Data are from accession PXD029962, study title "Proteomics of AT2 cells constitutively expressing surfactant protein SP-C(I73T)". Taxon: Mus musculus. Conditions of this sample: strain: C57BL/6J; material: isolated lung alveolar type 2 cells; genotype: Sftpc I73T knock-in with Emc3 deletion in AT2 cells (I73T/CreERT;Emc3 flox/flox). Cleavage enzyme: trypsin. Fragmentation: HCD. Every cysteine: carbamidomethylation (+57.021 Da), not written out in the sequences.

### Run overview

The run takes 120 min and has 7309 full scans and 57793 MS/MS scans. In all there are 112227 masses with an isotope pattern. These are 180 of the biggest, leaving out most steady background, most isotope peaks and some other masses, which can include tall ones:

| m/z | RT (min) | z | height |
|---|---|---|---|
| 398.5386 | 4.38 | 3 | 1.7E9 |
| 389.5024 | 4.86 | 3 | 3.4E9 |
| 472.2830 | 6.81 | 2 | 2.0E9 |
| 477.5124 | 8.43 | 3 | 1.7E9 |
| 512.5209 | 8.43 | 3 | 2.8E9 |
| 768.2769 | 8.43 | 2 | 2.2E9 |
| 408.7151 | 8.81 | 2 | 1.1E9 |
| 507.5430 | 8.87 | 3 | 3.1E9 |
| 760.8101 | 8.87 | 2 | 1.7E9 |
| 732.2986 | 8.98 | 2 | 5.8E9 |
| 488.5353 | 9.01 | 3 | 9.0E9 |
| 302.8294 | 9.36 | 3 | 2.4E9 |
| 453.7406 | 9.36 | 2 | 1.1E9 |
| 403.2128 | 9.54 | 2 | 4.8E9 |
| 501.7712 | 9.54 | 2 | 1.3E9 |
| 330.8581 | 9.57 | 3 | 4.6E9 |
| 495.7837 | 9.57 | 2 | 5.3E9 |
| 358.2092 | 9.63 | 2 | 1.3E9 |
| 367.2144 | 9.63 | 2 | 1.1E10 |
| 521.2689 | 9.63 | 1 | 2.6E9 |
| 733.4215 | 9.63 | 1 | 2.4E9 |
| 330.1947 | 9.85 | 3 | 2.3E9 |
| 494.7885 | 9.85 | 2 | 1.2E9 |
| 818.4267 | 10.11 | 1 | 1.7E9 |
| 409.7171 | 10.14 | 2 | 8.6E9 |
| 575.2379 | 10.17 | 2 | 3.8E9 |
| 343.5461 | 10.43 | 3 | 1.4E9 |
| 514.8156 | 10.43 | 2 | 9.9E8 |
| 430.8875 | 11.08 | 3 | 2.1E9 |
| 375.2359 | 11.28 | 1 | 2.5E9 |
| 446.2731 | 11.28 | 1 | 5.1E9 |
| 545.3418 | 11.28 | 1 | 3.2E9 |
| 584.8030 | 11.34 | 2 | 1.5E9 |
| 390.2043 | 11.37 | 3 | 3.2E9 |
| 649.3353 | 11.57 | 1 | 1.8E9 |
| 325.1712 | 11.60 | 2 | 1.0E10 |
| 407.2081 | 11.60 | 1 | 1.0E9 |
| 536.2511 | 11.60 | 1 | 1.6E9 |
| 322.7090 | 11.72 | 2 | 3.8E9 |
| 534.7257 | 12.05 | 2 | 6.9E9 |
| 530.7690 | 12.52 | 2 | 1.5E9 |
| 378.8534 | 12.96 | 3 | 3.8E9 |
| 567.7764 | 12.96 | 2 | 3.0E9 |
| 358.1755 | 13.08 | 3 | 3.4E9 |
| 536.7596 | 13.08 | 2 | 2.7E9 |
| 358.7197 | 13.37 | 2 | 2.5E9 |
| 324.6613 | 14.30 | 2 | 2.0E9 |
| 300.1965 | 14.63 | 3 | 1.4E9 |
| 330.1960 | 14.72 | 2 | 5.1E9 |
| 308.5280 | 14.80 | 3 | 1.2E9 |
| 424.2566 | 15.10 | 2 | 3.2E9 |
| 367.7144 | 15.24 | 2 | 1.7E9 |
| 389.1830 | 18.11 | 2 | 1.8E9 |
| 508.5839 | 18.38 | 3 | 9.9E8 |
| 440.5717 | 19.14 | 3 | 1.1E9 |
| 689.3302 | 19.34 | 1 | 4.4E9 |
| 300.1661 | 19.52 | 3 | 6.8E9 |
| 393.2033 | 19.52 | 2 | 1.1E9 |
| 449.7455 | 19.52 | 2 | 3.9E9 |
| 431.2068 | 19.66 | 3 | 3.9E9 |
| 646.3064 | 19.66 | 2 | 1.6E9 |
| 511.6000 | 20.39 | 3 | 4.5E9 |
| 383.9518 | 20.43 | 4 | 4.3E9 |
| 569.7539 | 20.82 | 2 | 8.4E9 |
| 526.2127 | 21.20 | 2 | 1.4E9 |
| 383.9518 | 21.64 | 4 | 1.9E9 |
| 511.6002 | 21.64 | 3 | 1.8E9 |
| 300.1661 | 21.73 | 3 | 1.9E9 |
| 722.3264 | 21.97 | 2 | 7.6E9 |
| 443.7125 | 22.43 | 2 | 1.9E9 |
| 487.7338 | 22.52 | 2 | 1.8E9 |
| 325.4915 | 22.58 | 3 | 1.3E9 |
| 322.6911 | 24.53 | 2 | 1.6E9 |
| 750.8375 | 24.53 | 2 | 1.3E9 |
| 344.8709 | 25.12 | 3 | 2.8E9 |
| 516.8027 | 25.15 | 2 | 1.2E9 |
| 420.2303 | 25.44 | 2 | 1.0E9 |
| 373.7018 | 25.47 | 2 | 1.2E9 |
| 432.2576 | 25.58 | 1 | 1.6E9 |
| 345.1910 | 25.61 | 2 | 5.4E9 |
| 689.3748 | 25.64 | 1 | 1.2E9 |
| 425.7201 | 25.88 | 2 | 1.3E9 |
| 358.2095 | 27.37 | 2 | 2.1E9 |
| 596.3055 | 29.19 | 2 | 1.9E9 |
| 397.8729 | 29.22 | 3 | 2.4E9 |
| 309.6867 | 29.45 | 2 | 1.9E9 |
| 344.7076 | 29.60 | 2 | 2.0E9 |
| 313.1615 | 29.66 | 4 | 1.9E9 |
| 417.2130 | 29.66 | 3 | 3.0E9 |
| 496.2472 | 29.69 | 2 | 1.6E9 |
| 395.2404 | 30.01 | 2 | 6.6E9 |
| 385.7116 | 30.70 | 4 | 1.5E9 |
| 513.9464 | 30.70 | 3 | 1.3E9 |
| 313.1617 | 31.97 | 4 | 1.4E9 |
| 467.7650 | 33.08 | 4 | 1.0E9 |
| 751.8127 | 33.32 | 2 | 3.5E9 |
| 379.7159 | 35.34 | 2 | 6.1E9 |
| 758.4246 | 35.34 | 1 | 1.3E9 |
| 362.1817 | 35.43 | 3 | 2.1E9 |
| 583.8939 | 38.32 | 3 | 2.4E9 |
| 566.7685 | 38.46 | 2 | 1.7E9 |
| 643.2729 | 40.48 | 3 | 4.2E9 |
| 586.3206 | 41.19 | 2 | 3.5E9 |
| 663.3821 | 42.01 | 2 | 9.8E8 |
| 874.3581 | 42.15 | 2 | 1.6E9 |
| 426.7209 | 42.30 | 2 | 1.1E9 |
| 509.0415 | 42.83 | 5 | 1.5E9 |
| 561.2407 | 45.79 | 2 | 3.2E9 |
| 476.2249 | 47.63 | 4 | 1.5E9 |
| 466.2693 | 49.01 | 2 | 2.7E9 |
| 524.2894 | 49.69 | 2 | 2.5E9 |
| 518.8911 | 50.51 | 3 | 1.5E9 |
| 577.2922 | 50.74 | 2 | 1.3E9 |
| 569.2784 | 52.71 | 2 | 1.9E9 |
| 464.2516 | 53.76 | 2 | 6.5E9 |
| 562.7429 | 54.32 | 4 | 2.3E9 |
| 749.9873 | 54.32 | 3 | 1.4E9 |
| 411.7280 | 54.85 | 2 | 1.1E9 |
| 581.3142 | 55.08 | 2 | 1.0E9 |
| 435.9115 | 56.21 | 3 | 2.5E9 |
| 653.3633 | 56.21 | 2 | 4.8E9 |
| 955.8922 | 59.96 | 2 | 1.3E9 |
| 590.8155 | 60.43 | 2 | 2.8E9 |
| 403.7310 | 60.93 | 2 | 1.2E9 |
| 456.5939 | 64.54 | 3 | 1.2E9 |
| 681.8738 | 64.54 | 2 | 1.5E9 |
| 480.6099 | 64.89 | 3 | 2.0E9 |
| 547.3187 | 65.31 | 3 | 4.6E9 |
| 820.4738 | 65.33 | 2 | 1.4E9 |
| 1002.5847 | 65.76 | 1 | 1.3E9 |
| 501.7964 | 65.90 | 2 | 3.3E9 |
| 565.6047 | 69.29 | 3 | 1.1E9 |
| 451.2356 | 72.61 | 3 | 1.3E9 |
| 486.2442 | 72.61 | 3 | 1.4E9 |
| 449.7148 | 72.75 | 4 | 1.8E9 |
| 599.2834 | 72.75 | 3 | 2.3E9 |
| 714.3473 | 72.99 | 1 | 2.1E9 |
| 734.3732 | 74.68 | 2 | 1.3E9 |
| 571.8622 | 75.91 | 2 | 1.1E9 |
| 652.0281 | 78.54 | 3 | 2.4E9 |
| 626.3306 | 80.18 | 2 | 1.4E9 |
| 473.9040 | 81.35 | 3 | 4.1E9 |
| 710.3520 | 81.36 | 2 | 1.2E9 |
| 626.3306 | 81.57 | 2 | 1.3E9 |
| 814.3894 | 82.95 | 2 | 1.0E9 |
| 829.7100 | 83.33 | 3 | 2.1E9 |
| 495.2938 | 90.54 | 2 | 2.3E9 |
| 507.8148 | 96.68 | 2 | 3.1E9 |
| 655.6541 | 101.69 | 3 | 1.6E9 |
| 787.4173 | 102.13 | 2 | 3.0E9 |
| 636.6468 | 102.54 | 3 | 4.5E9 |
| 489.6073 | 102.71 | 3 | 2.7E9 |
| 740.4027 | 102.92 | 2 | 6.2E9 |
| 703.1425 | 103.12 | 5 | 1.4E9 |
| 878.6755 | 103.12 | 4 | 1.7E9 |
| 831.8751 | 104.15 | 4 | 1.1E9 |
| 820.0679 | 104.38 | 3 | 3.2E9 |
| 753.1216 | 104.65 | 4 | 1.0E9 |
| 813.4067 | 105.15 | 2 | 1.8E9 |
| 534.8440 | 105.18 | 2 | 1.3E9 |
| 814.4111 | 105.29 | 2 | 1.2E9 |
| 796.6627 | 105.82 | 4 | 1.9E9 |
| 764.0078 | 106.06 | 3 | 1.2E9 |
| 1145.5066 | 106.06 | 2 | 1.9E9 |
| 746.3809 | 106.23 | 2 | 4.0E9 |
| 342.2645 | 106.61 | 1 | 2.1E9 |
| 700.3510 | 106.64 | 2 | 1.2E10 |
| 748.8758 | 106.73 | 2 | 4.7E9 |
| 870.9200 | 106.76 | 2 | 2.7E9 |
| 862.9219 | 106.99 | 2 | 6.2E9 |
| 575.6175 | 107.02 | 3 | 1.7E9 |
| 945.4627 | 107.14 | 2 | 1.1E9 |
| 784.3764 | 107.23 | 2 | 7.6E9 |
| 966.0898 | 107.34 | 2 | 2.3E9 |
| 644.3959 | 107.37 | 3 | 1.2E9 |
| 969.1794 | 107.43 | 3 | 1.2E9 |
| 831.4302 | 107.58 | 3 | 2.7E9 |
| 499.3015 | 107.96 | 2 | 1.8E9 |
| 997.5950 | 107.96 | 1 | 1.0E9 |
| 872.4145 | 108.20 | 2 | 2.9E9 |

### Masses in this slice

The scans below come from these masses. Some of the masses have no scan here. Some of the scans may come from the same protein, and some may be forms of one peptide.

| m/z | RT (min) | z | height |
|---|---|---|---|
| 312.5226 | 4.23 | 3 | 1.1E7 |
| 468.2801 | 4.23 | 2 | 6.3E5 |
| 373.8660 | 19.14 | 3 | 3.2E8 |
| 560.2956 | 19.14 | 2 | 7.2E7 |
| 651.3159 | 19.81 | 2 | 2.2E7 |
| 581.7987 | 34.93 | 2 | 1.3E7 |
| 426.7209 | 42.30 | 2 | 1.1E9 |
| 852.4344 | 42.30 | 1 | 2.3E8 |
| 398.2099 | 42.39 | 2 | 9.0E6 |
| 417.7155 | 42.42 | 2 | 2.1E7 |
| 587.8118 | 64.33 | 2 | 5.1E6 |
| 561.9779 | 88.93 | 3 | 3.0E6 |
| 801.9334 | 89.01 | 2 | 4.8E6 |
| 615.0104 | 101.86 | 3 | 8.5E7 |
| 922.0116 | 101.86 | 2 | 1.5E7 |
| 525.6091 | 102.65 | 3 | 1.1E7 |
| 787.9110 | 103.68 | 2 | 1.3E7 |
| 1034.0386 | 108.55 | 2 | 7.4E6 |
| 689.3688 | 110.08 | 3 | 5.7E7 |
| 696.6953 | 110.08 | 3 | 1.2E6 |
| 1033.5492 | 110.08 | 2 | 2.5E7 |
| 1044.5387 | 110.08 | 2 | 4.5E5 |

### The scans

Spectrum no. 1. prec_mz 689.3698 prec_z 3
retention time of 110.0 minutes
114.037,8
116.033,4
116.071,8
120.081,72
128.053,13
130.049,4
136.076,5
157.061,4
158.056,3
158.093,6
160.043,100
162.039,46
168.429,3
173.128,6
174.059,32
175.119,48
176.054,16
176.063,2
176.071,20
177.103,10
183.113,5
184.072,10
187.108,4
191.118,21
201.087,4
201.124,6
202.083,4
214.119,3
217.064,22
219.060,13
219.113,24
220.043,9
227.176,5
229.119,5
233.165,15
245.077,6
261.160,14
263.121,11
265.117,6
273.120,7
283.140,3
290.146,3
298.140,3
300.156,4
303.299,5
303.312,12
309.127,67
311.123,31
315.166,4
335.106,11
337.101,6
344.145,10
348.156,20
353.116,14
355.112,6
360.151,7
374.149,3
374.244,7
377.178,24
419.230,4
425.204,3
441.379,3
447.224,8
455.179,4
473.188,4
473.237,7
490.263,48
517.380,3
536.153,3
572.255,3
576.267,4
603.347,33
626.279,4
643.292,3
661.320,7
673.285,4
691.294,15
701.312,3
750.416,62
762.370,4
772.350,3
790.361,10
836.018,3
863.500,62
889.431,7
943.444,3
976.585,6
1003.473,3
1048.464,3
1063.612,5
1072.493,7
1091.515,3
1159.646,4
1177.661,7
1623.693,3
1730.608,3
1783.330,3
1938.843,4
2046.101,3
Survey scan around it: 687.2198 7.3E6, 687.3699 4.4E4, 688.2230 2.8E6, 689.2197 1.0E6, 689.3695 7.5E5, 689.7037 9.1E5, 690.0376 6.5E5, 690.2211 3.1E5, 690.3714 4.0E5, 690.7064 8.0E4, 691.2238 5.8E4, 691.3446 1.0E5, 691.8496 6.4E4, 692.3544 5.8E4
Call: FAEVEDVVNSILFLLSDR
Conf.: very strong
Runners-up: none found
Fragment annotation: y_1 +R (175.119), y_2 +D (290.146), y_3 +S (377.178), y_4 +L (490.263), y_5 +L (603.347), y_6 +F (750.416), y_7 +L (863.500), y_8 +I (976.585), y_9 +S (1063.612), y_10 +N (1177.661), b_2 +FA (219.113), b_3 +E (348.156), b_4 +V (447.224), b_5 +E (576.267), b_6 +D (691.294), b_7 +V (790.361), b_8 +V (889.431), b_9 +N (1003.473), y_1-NH3 (158.093), y_2-NH3 (273.120), y_3-NH3 (360.151), y_4-NH3 (473.237), y_10-H2O (1159.646), b_6-H2O (673.285), b_7-H2O (772.350), b_10-H2O (1072.493), a_2 (191.118), a_4 (419.230), a_7 (762.370), int(SI-CO) (173.128), int(SI-H2O) (183.113), int(NS-H2O) (184.072), int(AE) (201.087), int(SI) (201.124), int(NS) (202.083), int(VN) (214.119), int(IL) (227.176), int(EV) (229.119), int(LF-CO) (233.165), int(ED) (245.077), int(LF) (261.160), int(AEV) (300.156), int(NSI) (315.166), int(VED) (344.145), int(ILF) (374.244), int(EVED) (473.188), immonium F (120.081)

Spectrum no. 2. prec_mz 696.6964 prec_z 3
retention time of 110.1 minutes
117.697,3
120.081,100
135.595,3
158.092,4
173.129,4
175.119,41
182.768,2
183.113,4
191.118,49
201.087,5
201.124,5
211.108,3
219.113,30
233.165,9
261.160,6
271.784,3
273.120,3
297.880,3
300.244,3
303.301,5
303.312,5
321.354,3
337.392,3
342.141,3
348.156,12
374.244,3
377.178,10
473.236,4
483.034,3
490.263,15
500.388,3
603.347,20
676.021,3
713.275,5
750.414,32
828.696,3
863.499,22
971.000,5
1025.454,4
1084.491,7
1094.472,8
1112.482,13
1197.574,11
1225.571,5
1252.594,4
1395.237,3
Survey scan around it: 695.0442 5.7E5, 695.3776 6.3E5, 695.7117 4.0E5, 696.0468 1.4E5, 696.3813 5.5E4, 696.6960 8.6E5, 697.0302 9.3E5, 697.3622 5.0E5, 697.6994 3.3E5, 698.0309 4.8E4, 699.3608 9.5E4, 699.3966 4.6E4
Relative to scan 1, this peptide measures about 21.98 Da heavier. Shared peaks include scan 1's b_2, b_3, y_1, y_3, y_4, y_5, y_6 and y_7. Shifted by that mass: that scan's b_6 to 713.275, b_9 to 1025.454.
Call: FAEVEDVVNSILFLLSDR with a sodium ion in place of a proton (+21.982 Da) (unlocalised)
Conf.: strong
Runners-up: none found
Fragment annotation: y_1 +R (175.119), y_3 +SD (377.178), y_4 +L (490.263), y_5 +L (603.347), y_6 +F (750.414), y_7 +L (863.499), y_17^2 (971.000), b_2 +FA (219.113), b_3 +E (348.156), b_6 +VE(+21.98)D (713.275), b_9 +VVN (1025.454), b_10 +S (1112.482), b_11 +I (1225.571), y_1-NH3 (158.092), y_2-NH3 (273.120), y_4-NH3 (473.236), b_10-H2O (1094.472), a_2 (191.118), a_10 (1084.491), a_11 (1197.574), int(SI-CO) (173.129), int(SI-H2O) (183.113), int(AE) (201.087), int(SI) (201.124), int(LF-CO) (233.165), int(LF) (261.160), int(ILF) (374.244), immonium F (120.081)

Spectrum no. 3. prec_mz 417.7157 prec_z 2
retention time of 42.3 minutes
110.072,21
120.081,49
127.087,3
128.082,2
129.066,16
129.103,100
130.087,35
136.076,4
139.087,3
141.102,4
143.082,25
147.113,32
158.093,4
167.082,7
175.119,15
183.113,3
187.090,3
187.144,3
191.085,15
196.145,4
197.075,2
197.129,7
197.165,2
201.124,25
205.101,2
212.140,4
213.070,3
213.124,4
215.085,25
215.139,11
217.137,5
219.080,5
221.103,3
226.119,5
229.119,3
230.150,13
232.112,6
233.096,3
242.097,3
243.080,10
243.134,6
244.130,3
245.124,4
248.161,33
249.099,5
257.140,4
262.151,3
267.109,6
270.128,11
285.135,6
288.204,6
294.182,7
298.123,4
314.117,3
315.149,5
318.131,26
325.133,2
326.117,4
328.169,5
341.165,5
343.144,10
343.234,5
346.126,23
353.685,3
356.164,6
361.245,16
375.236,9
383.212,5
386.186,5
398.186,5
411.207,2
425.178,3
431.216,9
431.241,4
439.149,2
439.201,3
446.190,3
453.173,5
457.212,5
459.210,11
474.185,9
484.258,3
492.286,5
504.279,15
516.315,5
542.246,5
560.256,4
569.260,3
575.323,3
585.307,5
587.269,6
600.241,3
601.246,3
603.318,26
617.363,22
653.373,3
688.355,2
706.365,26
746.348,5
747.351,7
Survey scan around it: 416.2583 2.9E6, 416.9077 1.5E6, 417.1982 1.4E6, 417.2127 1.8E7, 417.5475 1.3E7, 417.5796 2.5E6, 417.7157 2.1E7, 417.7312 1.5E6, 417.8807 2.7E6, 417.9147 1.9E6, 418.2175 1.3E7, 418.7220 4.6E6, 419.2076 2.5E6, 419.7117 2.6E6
Call: GAMT(-18.01)MLTK
Conf.: strong
Runners-up: none found
Fragment annotation: y_1 +K (147.113), y_2 +T (248.161), y_3 +L (361.245), y_4 +M (492.286), y_5 +T(-18.01) (575.323), y_6 +M (706.365), y_6^2 (353.685), b_2 +GA (129.066), b_4 +MT(-18.01) (343.144), b_5 +M (474.185), b_6 +L (587.269), y_1-H2O (129.103), y_1-NH3 (130.087), y_2-H2O (230.150), y_3-H2O (343.234), y_6-H2O (688.355), b_3-H2O (242.097), b_4-H2O (325.133), b_6-H2O (569.260), a_3 (232.112), a_4 (315.149), a_5 (446.190), int(T(-18.01)ML) (328.169), int(MT(-18.01)M) (346.126), int(MT(-18.01)ML) (459.210)

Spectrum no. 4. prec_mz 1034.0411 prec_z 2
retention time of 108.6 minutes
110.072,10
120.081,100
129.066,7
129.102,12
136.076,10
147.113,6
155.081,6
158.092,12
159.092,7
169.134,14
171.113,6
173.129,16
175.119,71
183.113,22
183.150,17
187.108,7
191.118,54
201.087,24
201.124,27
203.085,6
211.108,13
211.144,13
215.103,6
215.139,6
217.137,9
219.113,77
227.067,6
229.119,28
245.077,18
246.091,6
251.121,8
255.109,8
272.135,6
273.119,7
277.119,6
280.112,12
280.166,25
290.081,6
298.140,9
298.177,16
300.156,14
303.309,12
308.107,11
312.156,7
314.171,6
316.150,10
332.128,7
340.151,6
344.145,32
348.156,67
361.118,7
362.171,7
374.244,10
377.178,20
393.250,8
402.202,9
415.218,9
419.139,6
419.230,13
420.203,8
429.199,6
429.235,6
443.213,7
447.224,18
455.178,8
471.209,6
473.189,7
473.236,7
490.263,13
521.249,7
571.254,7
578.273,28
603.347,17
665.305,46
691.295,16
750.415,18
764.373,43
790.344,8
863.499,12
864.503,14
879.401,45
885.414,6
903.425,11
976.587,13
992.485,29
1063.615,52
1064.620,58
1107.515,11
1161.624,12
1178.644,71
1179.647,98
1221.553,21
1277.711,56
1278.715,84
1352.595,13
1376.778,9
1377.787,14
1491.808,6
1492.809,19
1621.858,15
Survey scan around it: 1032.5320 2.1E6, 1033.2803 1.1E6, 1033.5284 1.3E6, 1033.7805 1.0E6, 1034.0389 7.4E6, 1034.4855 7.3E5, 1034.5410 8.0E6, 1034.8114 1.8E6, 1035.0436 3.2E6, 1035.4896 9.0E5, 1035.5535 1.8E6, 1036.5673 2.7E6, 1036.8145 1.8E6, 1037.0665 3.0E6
Against scan 1, the neutral mass is about 0.98 Da heavier. Recurring here: that scan's y_1, y_3, y_4, y_5, y_6, y_7, y_8 and y_9. Moved by the same mass: that scan's y_10 to 1178.644.
Call: FAEVEDVVN(+0.98)SILFLLSDR
Conf.: very strong
Runners-up: none found
Fragment annotation: y_1 +R (175.119), y_3 +SD (377.178), y_4 +L (490.263), y_5 +L (603.347), y_6 +F (750.415), y_7 +L (863.499), y_8 +I (976.587), y_9 +S (1063.615), y_10 +N(+0.98) (1178.644), y_11 +V (1277.711), y_12 +V (1376.778), y_13 +D (1491.808), b_2 +FA (219.113), b_3 +E (348.156), b_4 +V (447.224), b_6 +ED (691.295), y_1-NH3 (158.092), y_2-H2O (272.135), y_2-NH3 (273.119), y_4-NH3 (473.236), y_10-NH3 (1161.624), a_2 (191.118), a_4 (419.230), int(N(+0.98)SI-H2O) (298.140), int(AEV) (300.156), int(DVV) (314.171), int(N(+0.98)SI) (316.150), int(VED) (344.145), int(ILF) (374.244), int(VN(+0.98)SI) (415.218), int(AEVE) (429.199), int(N(+0.98)SIL) (429.235), int(VEDV) (443.213), int(EVED) (473.189), immonium F (120.081), y_9 M+1 (1064.620), y_10 M+1 (1179.647), y_11 M+1 (1278.715), y_12 M+1 (1377.787)

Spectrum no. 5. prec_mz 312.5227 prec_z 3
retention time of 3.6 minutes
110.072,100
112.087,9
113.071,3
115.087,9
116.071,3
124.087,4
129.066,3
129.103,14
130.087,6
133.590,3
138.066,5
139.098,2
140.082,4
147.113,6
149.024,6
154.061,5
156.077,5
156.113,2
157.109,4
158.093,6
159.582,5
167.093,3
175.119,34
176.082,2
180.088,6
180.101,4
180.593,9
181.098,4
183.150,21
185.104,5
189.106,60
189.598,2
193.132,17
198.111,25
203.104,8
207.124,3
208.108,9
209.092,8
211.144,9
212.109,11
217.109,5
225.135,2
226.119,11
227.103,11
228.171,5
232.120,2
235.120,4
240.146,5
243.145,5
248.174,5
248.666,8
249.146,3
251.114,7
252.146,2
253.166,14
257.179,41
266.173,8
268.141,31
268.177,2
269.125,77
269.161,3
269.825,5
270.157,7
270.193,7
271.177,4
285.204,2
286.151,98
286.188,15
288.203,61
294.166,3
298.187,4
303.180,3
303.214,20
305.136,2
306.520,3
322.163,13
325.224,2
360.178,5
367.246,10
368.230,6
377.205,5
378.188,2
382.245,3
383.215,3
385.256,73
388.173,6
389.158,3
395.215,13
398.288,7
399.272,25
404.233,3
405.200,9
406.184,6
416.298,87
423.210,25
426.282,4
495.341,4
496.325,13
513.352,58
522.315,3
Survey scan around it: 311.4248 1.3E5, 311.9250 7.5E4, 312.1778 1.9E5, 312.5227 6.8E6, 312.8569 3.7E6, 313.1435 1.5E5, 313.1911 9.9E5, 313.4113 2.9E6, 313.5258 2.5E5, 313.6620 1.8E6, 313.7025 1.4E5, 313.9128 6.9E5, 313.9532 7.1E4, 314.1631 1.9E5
Call: ERHPLRK
Conf.: very strong
Runners-up: none found
Fragment annotation: y_1 +K (147.113), y_2 +R (303.214), y_3 +L (416.298), y_4 +P (513.352), y_4^2 (257.179), b_2 +ER (286.151), b_3 +H (423.210), b_3^2 (212.109), y_1-H2O (129.103), y_1-NH3 (130.087), y_2-H2O (285.204), y_2-NH3 (286.188), y_3-H2O (398.288), y_3-NH3 (399.272), y_4-H2O (495.341), y_4-NH3 (496.325), y_4-NH3^2 (248.666), b_2-H2O (268.141), b_2-NH3 (269.125), b_3-H2O (405.200), b_3-NH3 (406.184), b_3-H2O^2 (203.104), a_3 (395.215), precursor-H2O^3 (306.520), int(PL-CO) (183.150), int(HP-CO) (207.124), int(PL) (211.144), int(HP) (235.120), int(RH-CO) (266.173), int(LR) (270.193), int(RH) (294.166), int(PLR) (367.246), immonium H (110.072), immonium R-NH3 (112.087)

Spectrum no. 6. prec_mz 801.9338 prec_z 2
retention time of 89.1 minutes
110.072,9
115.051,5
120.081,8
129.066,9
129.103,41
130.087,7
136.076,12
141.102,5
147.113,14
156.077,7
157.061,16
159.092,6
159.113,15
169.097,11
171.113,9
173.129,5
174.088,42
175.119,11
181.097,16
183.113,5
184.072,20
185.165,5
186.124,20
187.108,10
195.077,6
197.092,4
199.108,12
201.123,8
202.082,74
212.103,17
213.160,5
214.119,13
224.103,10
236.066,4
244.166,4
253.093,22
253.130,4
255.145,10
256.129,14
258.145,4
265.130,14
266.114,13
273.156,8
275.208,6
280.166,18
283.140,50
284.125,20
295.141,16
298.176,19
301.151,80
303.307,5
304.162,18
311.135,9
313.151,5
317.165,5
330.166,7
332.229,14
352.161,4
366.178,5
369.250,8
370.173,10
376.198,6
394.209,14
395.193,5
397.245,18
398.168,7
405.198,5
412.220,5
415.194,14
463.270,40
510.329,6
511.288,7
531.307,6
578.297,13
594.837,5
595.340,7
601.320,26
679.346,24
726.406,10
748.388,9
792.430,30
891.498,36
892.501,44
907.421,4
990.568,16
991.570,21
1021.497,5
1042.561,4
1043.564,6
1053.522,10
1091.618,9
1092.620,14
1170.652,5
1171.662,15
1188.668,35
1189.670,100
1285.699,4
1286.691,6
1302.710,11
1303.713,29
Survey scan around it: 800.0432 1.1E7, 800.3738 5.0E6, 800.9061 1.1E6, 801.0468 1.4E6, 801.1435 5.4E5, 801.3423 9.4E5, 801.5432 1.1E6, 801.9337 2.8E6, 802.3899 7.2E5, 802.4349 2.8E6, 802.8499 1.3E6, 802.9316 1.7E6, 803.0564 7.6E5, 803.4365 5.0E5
Call: NSVNPTVVLTDMGKK
Conf.: very strong
Runners-up: none found
Fragment annotation: y_1 +K (147.113), y_2 +K (275.208), y_3 +G (332.229), y_4 +M (463.270), y_5 +D (578.297), y_6 +T (679.346), y_7 +L (792.430), y_8 +V (891.498), y_9 +V (990.568), y_10 +T (1091.618), y_11 +P (1188.668), y_11^2 (594.837), y_12 +N (1302.710), b_2 +NS (202.082), b_3 +V (301.151), b_4 +N (415.194), y_1-H2O (129.103), y_1-NH3 (130.087), y_11-H2O (1170.652), b_2-H2O (184.072), b_3-H2O (283.140), b_3-NH3 (284.125), b_4-NH3 (398.168), a_2 (174.088), a_3 (273.156), int(SV-CO) (159.113), int(SV-H2O) (169.097), int(PT-CO) (171.113), int(TV-CO) (173.129), int(PT-H2O) (181.097), int(TV-H2O) (183.113), int(VL-CO) (185.165), int(GK) (186.124), int(SV) (187.108), int(PT) (199.108), int(TV) (201.123), int(NP) (212.103), int(VL) (213.160), int(VN) (214.119), int(PTV-H2O) (280.166), int(NPT-H2O) (295.141), int(PTV) (298.176), int(NPT) (313.151), int(MGK) (317.165), int(LTD) (330.166), int(PTVV) (397.245), int(VNPT) (412.220), int(PTVVL) (510.329)

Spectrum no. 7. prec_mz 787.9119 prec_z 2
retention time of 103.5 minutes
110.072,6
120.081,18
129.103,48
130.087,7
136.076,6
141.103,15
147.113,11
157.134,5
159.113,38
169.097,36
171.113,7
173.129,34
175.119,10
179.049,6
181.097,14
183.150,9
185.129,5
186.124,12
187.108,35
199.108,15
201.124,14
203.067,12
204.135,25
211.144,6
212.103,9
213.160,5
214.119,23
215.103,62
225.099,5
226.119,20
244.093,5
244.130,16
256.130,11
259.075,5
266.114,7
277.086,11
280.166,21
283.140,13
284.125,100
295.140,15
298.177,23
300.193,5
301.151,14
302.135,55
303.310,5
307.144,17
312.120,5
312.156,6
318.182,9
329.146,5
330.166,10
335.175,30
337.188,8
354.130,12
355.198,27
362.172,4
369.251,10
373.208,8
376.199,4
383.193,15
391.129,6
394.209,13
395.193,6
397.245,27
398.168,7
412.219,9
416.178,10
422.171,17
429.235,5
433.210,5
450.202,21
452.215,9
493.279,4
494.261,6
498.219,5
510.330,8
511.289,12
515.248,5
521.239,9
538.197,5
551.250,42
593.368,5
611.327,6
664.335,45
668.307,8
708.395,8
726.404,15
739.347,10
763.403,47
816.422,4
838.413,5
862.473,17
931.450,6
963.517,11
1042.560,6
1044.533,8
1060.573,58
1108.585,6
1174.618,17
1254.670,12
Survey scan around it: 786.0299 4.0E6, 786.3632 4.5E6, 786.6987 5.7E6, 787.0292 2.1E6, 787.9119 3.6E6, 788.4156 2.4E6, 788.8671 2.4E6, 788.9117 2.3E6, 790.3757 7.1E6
Call: VN(+0.98)SVNPTVVLTDMGK
Conf.: very strong
Runners-up: none found
Fragment annotation: y_1 +K (147.113), y_2 +G (204.135), y_3 +M (335.175), y_4 +D (450.202), y_5 +T (551.250), y_6 +L (664.335), y_7 +V (763.403), y_8 +V (862.473), y_9 +T (963.517), y_10 +P (1060.573), y_11 +N (1174.618), b_2 +VN(+0.98) (215.103), b_3 +S (302.135), b_5 +VN (515.248), y_1-H2O (129.103), y_1-NH3 (130.087), y_2-H2O (186.124), y_10-H2O (1042.560), b_3-H2O (284.125), b_4-H2O (383.193), b_5-NH3 (498.219), b_11-NH3 (1108.585), a_2 (187.108), int(PT-CO) (171.113), int(TV-CO) (173.129), int(PT-H2O) (181.097), int(PT) (199.108), int(TV) (201.124), int(N(+0.98)S) (203.067), int(NP) (212.103), int(VL) (213.160), int(VN) (214.119), int(PTV-H2O) (280.166), int(SVN-H2O) (283.140), int(PTV) (298.177), int(TVV) (300.193), int(SVN) (301.151), int(LTD-H2O) (312.156), int(LTD) (330.166), int(PTVV) (397.245), int(VNPT) (412.219), int(N(+0.98)SVN) (416.178), int(VLTD) (429.235), int(PTVVL) (510.330)

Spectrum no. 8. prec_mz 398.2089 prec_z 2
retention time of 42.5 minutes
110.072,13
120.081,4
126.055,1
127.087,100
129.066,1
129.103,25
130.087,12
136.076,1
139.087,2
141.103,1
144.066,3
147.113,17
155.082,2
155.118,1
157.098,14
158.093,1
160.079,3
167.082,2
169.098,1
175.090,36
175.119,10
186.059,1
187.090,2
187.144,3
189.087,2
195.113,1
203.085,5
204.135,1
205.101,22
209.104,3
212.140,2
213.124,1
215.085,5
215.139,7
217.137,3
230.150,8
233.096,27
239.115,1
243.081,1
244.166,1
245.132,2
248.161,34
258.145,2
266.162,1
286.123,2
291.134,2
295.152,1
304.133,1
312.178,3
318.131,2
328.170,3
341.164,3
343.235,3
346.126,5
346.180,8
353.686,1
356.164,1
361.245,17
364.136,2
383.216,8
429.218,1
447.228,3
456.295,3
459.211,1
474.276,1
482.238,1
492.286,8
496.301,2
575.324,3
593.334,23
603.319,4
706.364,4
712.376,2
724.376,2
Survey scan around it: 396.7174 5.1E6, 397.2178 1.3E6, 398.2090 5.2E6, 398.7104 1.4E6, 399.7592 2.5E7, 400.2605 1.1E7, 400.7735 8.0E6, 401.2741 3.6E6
Compared with scan 3, the neutral mass is about 39.01 Da lighter. The two peak together, so the shorter may have broken off the longer in the ion source. Recurring here: scan 3's y_1, y_2, y_3 and y_4. Moved by the same mass: scan 3's b_4 to 304.133 (b_3 here).
Call: AMTMLTK
Conf.: very strong
Runners-up: none found
Fragment annotation: y_1 +K (147.113), y_2 +T (248.161), y_3 +L (361.245), y_4 +M (492.286), y_5 +T (593.334), y_6 +M (724.376), b_2 +AM (203.085), b_3 +T (304.133), y_1-H2O (129.103), y_1-NH3 (130.087), y_2-H2O (230.150), y_3-H2O (343.235), y_4-H2O (474.276), y_5-H2O (575.324), y_6-H2O (706.364), y_6-H2O^2 (353.686), b_3-H2O (286.123), a_2 (175.090), int(TML-H2O) (328.170), int(MTM-H2O) (346.126), int(TML) (346.180), int(MTM) (364.136), int(TMLT) (447.228)

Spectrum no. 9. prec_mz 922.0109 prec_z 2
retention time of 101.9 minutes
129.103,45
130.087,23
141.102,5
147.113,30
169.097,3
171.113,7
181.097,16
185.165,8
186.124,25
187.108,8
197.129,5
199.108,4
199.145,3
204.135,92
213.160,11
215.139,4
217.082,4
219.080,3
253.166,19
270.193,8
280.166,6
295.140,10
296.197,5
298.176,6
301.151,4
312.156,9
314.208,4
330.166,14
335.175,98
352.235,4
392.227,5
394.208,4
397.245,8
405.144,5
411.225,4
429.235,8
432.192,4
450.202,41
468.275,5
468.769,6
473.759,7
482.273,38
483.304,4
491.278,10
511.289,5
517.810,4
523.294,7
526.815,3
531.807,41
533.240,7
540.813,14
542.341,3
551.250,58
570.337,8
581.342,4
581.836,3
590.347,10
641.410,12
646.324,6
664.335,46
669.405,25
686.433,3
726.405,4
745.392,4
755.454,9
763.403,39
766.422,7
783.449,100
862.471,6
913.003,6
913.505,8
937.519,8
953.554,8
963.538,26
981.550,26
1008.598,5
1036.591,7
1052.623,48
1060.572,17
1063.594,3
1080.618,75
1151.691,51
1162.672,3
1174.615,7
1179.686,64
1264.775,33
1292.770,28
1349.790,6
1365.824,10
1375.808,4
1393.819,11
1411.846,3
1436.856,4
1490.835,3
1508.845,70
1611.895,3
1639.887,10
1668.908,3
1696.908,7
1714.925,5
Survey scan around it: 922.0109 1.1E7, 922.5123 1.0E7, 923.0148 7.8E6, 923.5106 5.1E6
Compared with scan 7, the neutral mass is about 268.20 Da heavier. Shared peaks include scan 7's y_3, y_4, y_5, y_6, y_7, y_8, y_10 and y_11. Moved by the same mass: scan 7's b_2 to 483.304 (b_4 here), b_3 to 570.337 (b_5 here), b_5 to 783.449 (b_7 here).
Call: IRVNSVNPTVVLTDMGK
Conf.: very strong
Runners-up: none found
Fragment annotation: y_1 +K (147.113), y_2 +G (204.135), y_3 +M (335.175), y_4 +D (450.202), y_5 +T (551.250), y_6 +L (664.335), y_7 +V (763.403), y_8 +V (862.471), y_10 +PT (1060.572), y_11 +N (1174.615), b_2 +IR (270.193), b_4 +VN (483.304), b_5 +S (570.337), b_6 +V (669.405), b_7 +N (783.449), b_9 +PT (981.550), b_9^2 (491.278), b_10 +V (1080.618), b_10^2 (540.813), b_11 +V (1179.686), b_11^2 (590.347), b_12 +L (1292.770), b_13 +T (1393.819), b_14 +D (1508.845), b_15 +M (1639.887), b_16 +G (1696.908), y_1-H2O (129.103), y_1-NH3 (130.087), y_2-H2O (186.124), y_2-NH3 (187.108), y_4-H2O (432.192), y_5-H2O (533.240), y_6-H2O (646.324), y_7-H2O (745.392), b_2-NH3 (253.166), b_3-NH3 (352.235), b_7-NH3 (766.422), b_9-H2O (963.538), b_9-H2O^2 (482.273), b_10-NH3 (1063.594), b_10-H2O^2 (531.807), b_11-H2O^2 (581.342), b_11-NH3^2 (581.836), b_13-H2O (1375.808), b_14-H2O (1490.835), a_5 (542.341), a_6 (641.410), a_7 (755.454), a_9 (953.554), a_10 (1052.623), a_11 (1151.691), a_12 (1264.775), a_13 (1365.824), a_15 (1611.895), a_16 (1668.908), precursor-H2O^2 (913.003), precursor-NH3^2 (913.505), int(PT-CO) (171.113), int(PT-H2O) (181.097), int(VL-CO) (185.165), int(LT-H2O) (197.129), int(PT) (199.108), int(VV) (199.145), int(VL) (213.160), int(LT) (215.139), int(TD) (217.082), int(PTV-H2O) (280.166), int(VLT-H2O) (296.197), int(PTV) (298.176), int(VNS) (301.151), int(LTD-H2O) (312.156), int(VLT) (314.208), int(LTD) (330.166), int(PTVV) (397.245), int(TDMG) (405.144), int(VLTD) (429.235)

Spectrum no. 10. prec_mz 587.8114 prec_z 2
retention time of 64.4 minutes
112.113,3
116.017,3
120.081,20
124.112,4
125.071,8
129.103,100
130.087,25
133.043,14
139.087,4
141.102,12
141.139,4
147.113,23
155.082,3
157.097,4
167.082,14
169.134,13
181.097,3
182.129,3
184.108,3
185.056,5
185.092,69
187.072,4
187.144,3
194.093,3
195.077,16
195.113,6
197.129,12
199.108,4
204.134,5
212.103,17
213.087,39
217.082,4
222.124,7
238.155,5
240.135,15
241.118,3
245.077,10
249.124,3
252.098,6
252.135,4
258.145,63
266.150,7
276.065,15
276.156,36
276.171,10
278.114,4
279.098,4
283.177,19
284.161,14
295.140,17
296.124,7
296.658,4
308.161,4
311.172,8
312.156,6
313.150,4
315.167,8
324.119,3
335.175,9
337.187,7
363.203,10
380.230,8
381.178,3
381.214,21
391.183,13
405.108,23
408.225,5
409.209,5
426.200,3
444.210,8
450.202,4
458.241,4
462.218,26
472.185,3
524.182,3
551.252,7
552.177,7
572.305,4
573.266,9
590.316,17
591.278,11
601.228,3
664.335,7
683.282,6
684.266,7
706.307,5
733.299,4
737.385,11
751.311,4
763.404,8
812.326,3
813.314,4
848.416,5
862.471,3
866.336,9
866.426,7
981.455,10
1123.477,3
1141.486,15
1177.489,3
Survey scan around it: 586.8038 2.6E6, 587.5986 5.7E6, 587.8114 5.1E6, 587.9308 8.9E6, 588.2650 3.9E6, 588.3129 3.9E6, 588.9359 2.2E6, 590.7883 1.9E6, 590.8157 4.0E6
Compared with scan 9, the neutral mass is about 668.40 Da lighter. The peaks in common include that scan's y_1, y_2, y_3, y_4, y_5, y_6, y_7 and y_8. Moved by the same mass: that scan's b_9 to 313.150 (b_3 here).
Call: NPTVVLTDMGK
Conf.: strong
Runners-up: none found
Fragment annotation: y_1 +K (147.113), y_2 +G (204.134), y_3 +M (335.175), y_4 +D (450.202), y_5 +T (551.252), y_6 +L (664.335), y_7 +V (763.404), y_8 +V (862.471), b_2 +NP (212.103), b_3 +T (313.150), y_1-H2O (129.103), y_1-NH3 (130.087), b_2-H2O (194.093), b_2-NH3 (195.077), b_3-H2O (295.140), b_3-NH3 (296.124), a_2 (184.108)

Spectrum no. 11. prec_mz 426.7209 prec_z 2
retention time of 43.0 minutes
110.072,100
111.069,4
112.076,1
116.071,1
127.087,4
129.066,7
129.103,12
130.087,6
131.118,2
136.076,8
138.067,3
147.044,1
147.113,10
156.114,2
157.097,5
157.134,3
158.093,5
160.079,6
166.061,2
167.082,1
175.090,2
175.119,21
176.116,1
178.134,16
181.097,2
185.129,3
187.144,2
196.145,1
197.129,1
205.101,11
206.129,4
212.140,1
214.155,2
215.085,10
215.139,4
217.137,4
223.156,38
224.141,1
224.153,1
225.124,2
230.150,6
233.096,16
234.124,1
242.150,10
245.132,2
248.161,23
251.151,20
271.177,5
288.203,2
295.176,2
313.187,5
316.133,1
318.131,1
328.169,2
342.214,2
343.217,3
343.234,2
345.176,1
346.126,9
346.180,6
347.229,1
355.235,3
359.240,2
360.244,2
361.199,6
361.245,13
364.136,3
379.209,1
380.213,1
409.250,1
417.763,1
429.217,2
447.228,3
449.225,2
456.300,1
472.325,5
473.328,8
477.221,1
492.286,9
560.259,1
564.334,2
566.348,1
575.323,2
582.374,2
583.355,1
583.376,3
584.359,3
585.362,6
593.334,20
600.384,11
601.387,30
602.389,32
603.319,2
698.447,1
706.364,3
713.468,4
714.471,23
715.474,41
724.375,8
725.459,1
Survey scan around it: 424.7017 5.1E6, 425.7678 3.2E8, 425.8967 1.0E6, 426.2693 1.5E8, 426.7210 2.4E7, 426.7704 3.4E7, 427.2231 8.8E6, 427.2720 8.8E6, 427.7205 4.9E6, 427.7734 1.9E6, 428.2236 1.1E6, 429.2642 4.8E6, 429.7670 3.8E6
Against scan 3, this peptide measures about 18.01 Da heavier. The peaks in common include scan 3's b_2, y_1, y_2, y_3 and y_4. Moved by the same mass: that scan's y_5 to 593.334, y_6 to 724.375.
Call: GAMTMLTK
Conf.: very strong
Runners-up: none found
Fragment annotation: y_1 +K (147.113), y_2 +T (248.161), y_3 +L (361.245), y_4 +M (492.286), y_5 +T (593.334), y_6 +M (724.375), b_2 +GA (129.066), y_1-H2O (129.103), y_1-NH3 (130.087), y_2-H2O (230.150), y_3-H2O (343.234), y_5-H2O (575.323), y_6-H2O (706.364)

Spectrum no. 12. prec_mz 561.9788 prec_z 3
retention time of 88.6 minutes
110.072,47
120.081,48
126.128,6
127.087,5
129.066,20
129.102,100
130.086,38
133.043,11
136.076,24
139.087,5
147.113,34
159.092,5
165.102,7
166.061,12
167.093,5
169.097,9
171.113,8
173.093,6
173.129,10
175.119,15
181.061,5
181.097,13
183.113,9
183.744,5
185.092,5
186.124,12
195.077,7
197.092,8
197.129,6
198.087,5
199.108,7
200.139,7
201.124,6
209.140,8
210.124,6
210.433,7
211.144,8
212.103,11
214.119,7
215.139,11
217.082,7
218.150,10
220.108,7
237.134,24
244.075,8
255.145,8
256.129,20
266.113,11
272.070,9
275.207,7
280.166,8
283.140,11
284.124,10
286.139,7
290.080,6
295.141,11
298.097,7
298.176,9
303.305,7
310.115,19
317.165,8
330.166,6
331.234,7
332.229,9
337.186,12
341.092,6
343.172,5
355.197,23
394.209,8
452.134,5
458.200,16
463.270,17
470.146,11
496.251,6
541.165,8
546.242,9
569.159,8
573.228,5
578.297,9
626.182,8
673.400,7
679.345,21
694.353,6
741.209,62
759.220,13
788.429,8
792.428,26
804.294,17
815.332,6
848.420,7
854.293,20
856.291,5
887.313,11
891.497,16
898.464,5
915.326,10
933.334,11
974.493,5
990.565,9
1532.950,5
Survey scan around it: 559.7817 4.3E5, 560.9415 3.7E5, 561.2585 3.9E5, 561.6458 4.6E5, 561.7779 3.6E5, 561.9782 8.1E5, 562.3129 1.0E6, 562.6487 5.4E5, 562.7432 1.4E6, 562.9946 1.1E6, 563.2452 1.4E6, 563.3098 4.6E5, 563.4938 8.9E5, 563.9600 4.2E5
Relative to scan 6, this peptide measures about 81.06 Da heavier. Recurring here: scan 6's y_2, y_3, y_4, y_5, y_6, y_7, y_8 and y_9. Shifted by that mass: that scan's b_2 to 283.140 (b_3 here), b_4 to 496.251 (b_5 here).
Call: VNS(-18.01)VNPTVVLTDMGKK
Conf.: weak
Runners-up: VNSVNPT(-18.01)VVLTDMGKK [very weak]
Fragment annotation (best match): y_1 +K (147.113), y_2 +K (275.207), y_3 +G (332.229), y_4 +M (463.270), y_5 +D (578.297), y_6 +T (679.345), y_7 +L (792.428), y_8 +V (891.497), y_9 +V (990.565), b_2 +VN (214.119), b_3 +S(-18.01) (283.140), b_5 +VN (496.251), b_7 +PT (694.353), y_1-H2O (129.102), y_1-NH3 (130.086), b_2-NH3 (197.092), b_3-NH3 (266.113), a_2 (186.124), a_3 (255.145), int(PTV-H2O) (280.166), int(PTV) (298.176), int(MGK) (317.165), int(LTD) (330.166)

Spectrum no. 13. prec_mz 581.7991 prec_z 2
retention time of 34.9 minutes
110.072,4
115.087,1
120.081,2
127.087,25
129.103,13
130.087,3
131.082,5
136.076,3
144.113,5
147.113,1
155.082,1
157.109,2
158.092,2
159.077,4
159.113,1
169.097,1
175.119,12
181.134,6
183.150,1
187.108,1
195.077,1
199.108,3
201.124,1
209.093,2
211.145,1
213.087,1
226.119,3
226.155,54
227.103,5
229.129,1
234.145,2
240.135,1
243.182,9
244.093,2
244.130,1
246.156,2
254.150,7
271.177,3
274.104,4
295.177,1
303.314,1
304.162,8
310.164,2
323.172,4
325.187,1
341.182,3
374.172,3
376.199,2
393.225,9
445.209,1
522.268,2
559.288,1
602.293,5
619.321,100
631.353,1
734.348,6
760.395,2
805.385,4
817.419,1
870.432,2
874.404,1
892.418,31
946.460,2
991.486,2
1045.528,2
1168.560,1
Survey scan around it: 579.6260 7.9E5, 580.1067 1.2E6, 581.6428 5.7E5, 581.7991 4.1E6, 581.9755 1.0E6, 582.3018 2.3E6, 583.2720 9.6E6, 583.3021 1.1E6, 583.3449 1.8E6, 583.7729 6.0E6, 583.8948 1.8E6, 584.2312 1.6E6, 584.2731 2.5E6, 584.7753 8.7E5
Call: (+43.01)-KVSADPEFAR
Conf.: strong
Runners-up: none found
Fragment annotation: y_1 +R (175.119), y_2 +A (246.156), y_3 +F (393.225), y_4 +E (522.268), y_5 +P (619.321), y_5^2 (310.164), y_6 +D (734.348), y_7 +A (805.385), y_8 +S (892.418), y_9 +V (991.486), b_2 +(+43.01)-KV (271.177), y_1-H2O (157.109), y_1-NH3 (158.092), y_2-NH3 (229.129), y_3-NH3 (376.199), y_5-NH3 (602.293), y_8-H2O (874.404), b_2-NH3 (254.150), b_3-NH3 (341.182), a_1 (144.113), a_2 (243.182), int(SA-CO) (131.082), int(SA) (159.077), int(VS-CO) (159.113), int(VS-H2O) (169.097), int(VS) (187.108), int(PE-CO) (199.108), int(PE-H2O) (209.093), int(DP) (213.087), int(PE) (227.103), int(SAD) (274.104), int(PEF) (374.172), int(PEFA) (445.209), immonium F (120.081)

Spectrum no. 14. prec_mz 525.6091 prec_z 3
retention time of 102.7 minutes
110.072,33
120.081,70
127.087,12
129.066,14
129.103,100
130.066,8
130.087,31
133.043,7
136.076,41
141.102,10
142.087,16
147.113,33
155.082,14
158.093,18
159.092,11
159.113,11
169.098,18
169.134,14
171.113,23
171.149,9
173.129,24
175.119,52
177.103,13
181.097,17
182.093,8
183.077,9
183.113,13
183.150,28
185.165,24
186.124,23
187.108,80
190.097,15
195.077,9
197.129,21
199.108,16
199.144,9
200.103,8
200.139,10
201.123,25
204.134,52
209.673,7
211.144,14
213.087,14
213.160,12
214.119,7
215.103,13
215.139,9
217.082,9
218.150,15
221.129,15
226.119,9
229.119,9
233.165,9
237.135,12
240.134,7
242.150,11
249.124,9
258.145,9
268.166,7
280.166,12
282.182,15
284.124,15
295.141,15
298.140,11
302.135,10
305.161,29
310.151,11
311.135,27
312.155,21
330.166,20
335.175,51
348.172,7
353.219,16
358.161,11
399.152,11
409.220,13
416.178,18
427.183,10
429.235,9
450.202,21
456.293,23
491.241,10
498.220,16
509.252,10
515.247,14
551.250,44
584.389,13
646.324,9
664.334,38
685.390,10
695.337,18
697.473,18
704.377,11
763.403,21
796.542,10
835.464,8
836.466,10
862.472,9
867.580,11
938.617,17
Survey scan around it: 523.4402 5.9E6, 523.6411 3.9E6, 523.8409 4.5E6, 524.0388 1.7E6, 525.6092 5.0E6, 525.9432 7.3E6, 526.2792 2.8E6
Same neutral mass as scan 7, at another charge. Shared peaks include scan 7's y_1, y_2, y_3, y_4, y_5, y_6, y_7 and y_8.
Call: VN(+0.98)SVNPTVVLTDMGK
Conf.: strong
Runners-up: none found
Fragment annotation: y_1 +K (147.113), y_2 +G (204.134), y_3 +M (335.175), y_4 +D (450.202), y_5 +T (551.250), y_6 +L (664.334), y_7 +V (763.403), y_8 +V (862.472), b_2 +VN(+0.98) (215.103), b_3 +S (302.135), b_5 +VN (515.247), y_1-H2O (129.103), y_1-NH3 (130.087), y_2-H2O (186.124), y_6-H2O (646.324), b_3-H2O (284.124), b_5-NH3 (498.220), b_7-H2O (695.337), a_2 (187.108), int(LTD-H2O) (312.155), int(LTD) (330.166), int(N(+0.98)SVN) (416.178), int(VLTD) (429.235)

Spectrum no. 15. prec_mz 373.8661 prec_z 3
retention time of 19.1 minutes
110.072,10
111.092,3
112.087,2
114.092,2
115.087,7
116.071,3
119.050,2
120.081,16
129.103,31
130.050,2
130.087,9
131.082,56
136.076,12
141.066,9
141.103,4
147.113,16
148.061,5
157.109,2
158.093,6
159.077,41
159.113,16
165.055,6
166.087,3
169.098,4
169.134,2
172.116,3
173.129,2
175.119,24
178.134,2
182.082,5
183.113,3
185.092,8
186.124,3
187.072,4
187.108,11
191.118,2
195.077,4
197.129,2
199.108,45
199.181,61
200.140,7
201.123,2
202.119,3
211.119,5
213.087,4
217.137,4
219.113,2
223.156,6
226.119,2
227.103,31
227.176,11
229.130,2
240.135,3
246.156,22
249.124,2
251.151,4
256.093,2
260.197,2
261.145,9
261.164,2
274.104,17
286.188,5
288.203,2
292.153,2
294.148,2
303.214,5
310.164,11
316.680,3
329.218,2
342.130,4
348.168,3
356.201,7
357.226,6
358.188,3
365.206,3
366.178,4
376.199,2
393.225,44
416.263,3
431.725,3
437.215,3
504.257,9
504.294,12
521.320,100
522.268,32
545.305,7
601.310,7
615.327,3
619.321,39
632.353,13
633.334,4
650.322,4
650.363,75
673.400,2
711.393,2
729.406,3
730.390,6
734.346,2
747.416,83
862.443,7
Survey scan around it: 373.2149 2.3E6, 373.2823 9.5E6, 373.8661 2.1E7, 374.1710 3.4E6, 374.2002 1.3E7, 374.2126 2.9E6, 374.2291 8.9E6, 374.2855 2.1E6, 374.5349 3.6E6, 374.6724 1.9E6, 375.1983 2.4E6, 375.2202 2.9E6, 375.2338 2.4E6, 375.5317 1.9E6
Call: VSADPEFARK
Conf.: very strong
Runners-up: none found
Fragment annotation: y_1 +K (147.113), y_2 +R (303.214), y_4 +FA (521.320), y_4^2 (261.164), y_5 +E (650.363), y_6 +P (747.416), y_7 +D (862.443), y_7^2 (431.725), b_2 +VS (187.108), y_1-H2O (129.103), y_1-NH3 (130.087), y_2-NH3 (286.188), y_3-NH3 (357.226), y_4-NH3 (504.294), y_5-H2O (632.353), y_5-NH3 (633.334), y_5-H2O^2 (316.680), y_6-H2O (729.406), y_6-NH3 (730.390), y_6-H2O^2 (365.206), b_2-H2O (169.098), b_3-H2O (240.135), a_2 (159.113), int(SAD-H2O) (256.093), int(SAD) (274.104), int(DPE) (342.130), int(EFAR) (504.257), int(PEFAR) (601.310), immonium R-NH3 (112.087), immonium F (120.081)

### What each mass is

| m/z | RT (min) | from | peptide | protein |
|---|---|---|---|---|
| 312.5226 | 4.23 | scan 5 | ERHPLRK | Cbr2 |
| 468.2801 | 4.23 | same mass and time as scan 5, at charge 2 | ERHPLRK | Cbr2 |
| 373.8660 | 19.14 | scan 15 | VSADPEFARK | Cbr2 |
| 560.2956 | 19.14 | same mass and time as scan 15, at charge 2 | VSADPEFARK | Cbr2 |
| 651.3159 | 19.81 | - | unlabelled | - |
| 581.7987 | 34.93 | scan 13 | (+43.01)-KVSADPEFAR | Cbr2 |
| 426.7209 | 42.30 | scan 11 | GAMTMLTK | Cbr2 |
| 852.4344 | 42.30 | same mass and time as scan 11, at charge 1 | GAMTMLTK | Cbr2 |
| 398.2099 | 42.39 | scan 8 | AMTMLTK | Cbr2 |
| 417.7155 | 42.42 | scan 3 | GAMT(-18.01)MLTK | Cbr2 |
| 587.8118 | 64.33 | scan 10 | NPTVVLTDMGK | Cbr2 |
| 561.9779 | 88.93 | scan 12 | VNS(-18.01)VNPTVVLTDMGKK (site uncertain) | Cbr2 |
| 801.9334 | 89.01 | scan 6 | NSVNPTVVLTDMGKK | Cbr2 |
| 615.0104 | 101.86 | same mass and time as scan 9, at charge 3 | IRVNSVNPTVVLTDMGK | Cbr2 |
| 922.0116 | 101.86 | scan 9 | IRVNSVNPTVVLTDMGK | Cbr2 |
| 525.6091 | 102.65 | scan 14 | VN(+0.98)SVNPTVVLTDMGK | Cbr2 |
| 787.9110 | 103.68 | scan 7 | VN(+0.98)SVNPTVVLTDMGK | Cbr2 |
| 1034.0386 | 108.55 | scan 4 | FAEVEDVVN(+0.98)SILFLLSDR | Cbr2 |
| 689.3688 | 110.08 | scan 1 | FAEVEDVVNSILFLLSDR | Cbr2 |
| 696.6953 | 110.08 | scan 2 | FAEVEDVVNSILFLLSDR with a sodium ion in place of a proton (+21.982 Da); the site is not settled | Cbr2 |
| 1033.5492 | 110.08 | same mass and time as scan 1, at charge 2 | FAEVEDVVNSILFLLSDR | Cbr2 |
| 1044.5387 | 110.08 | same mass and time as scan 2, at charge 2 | FAEVEDVVNSILFLLSDR, carrying a sodium ion in place of a proton (+21.982 Da) at an undetermined site | Cbr2 |

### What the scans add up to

- Scans 1, 2, 3, 4, 5, 6, 7, 8, 9, 10, 11, 12, 13, 14 and 15: 11 peptides of Carbonyl reductase [NADPH] 2 (Cbr2, P08074). These scans cover residues 154-161, 172-199 and 202-226 of its 244 residues.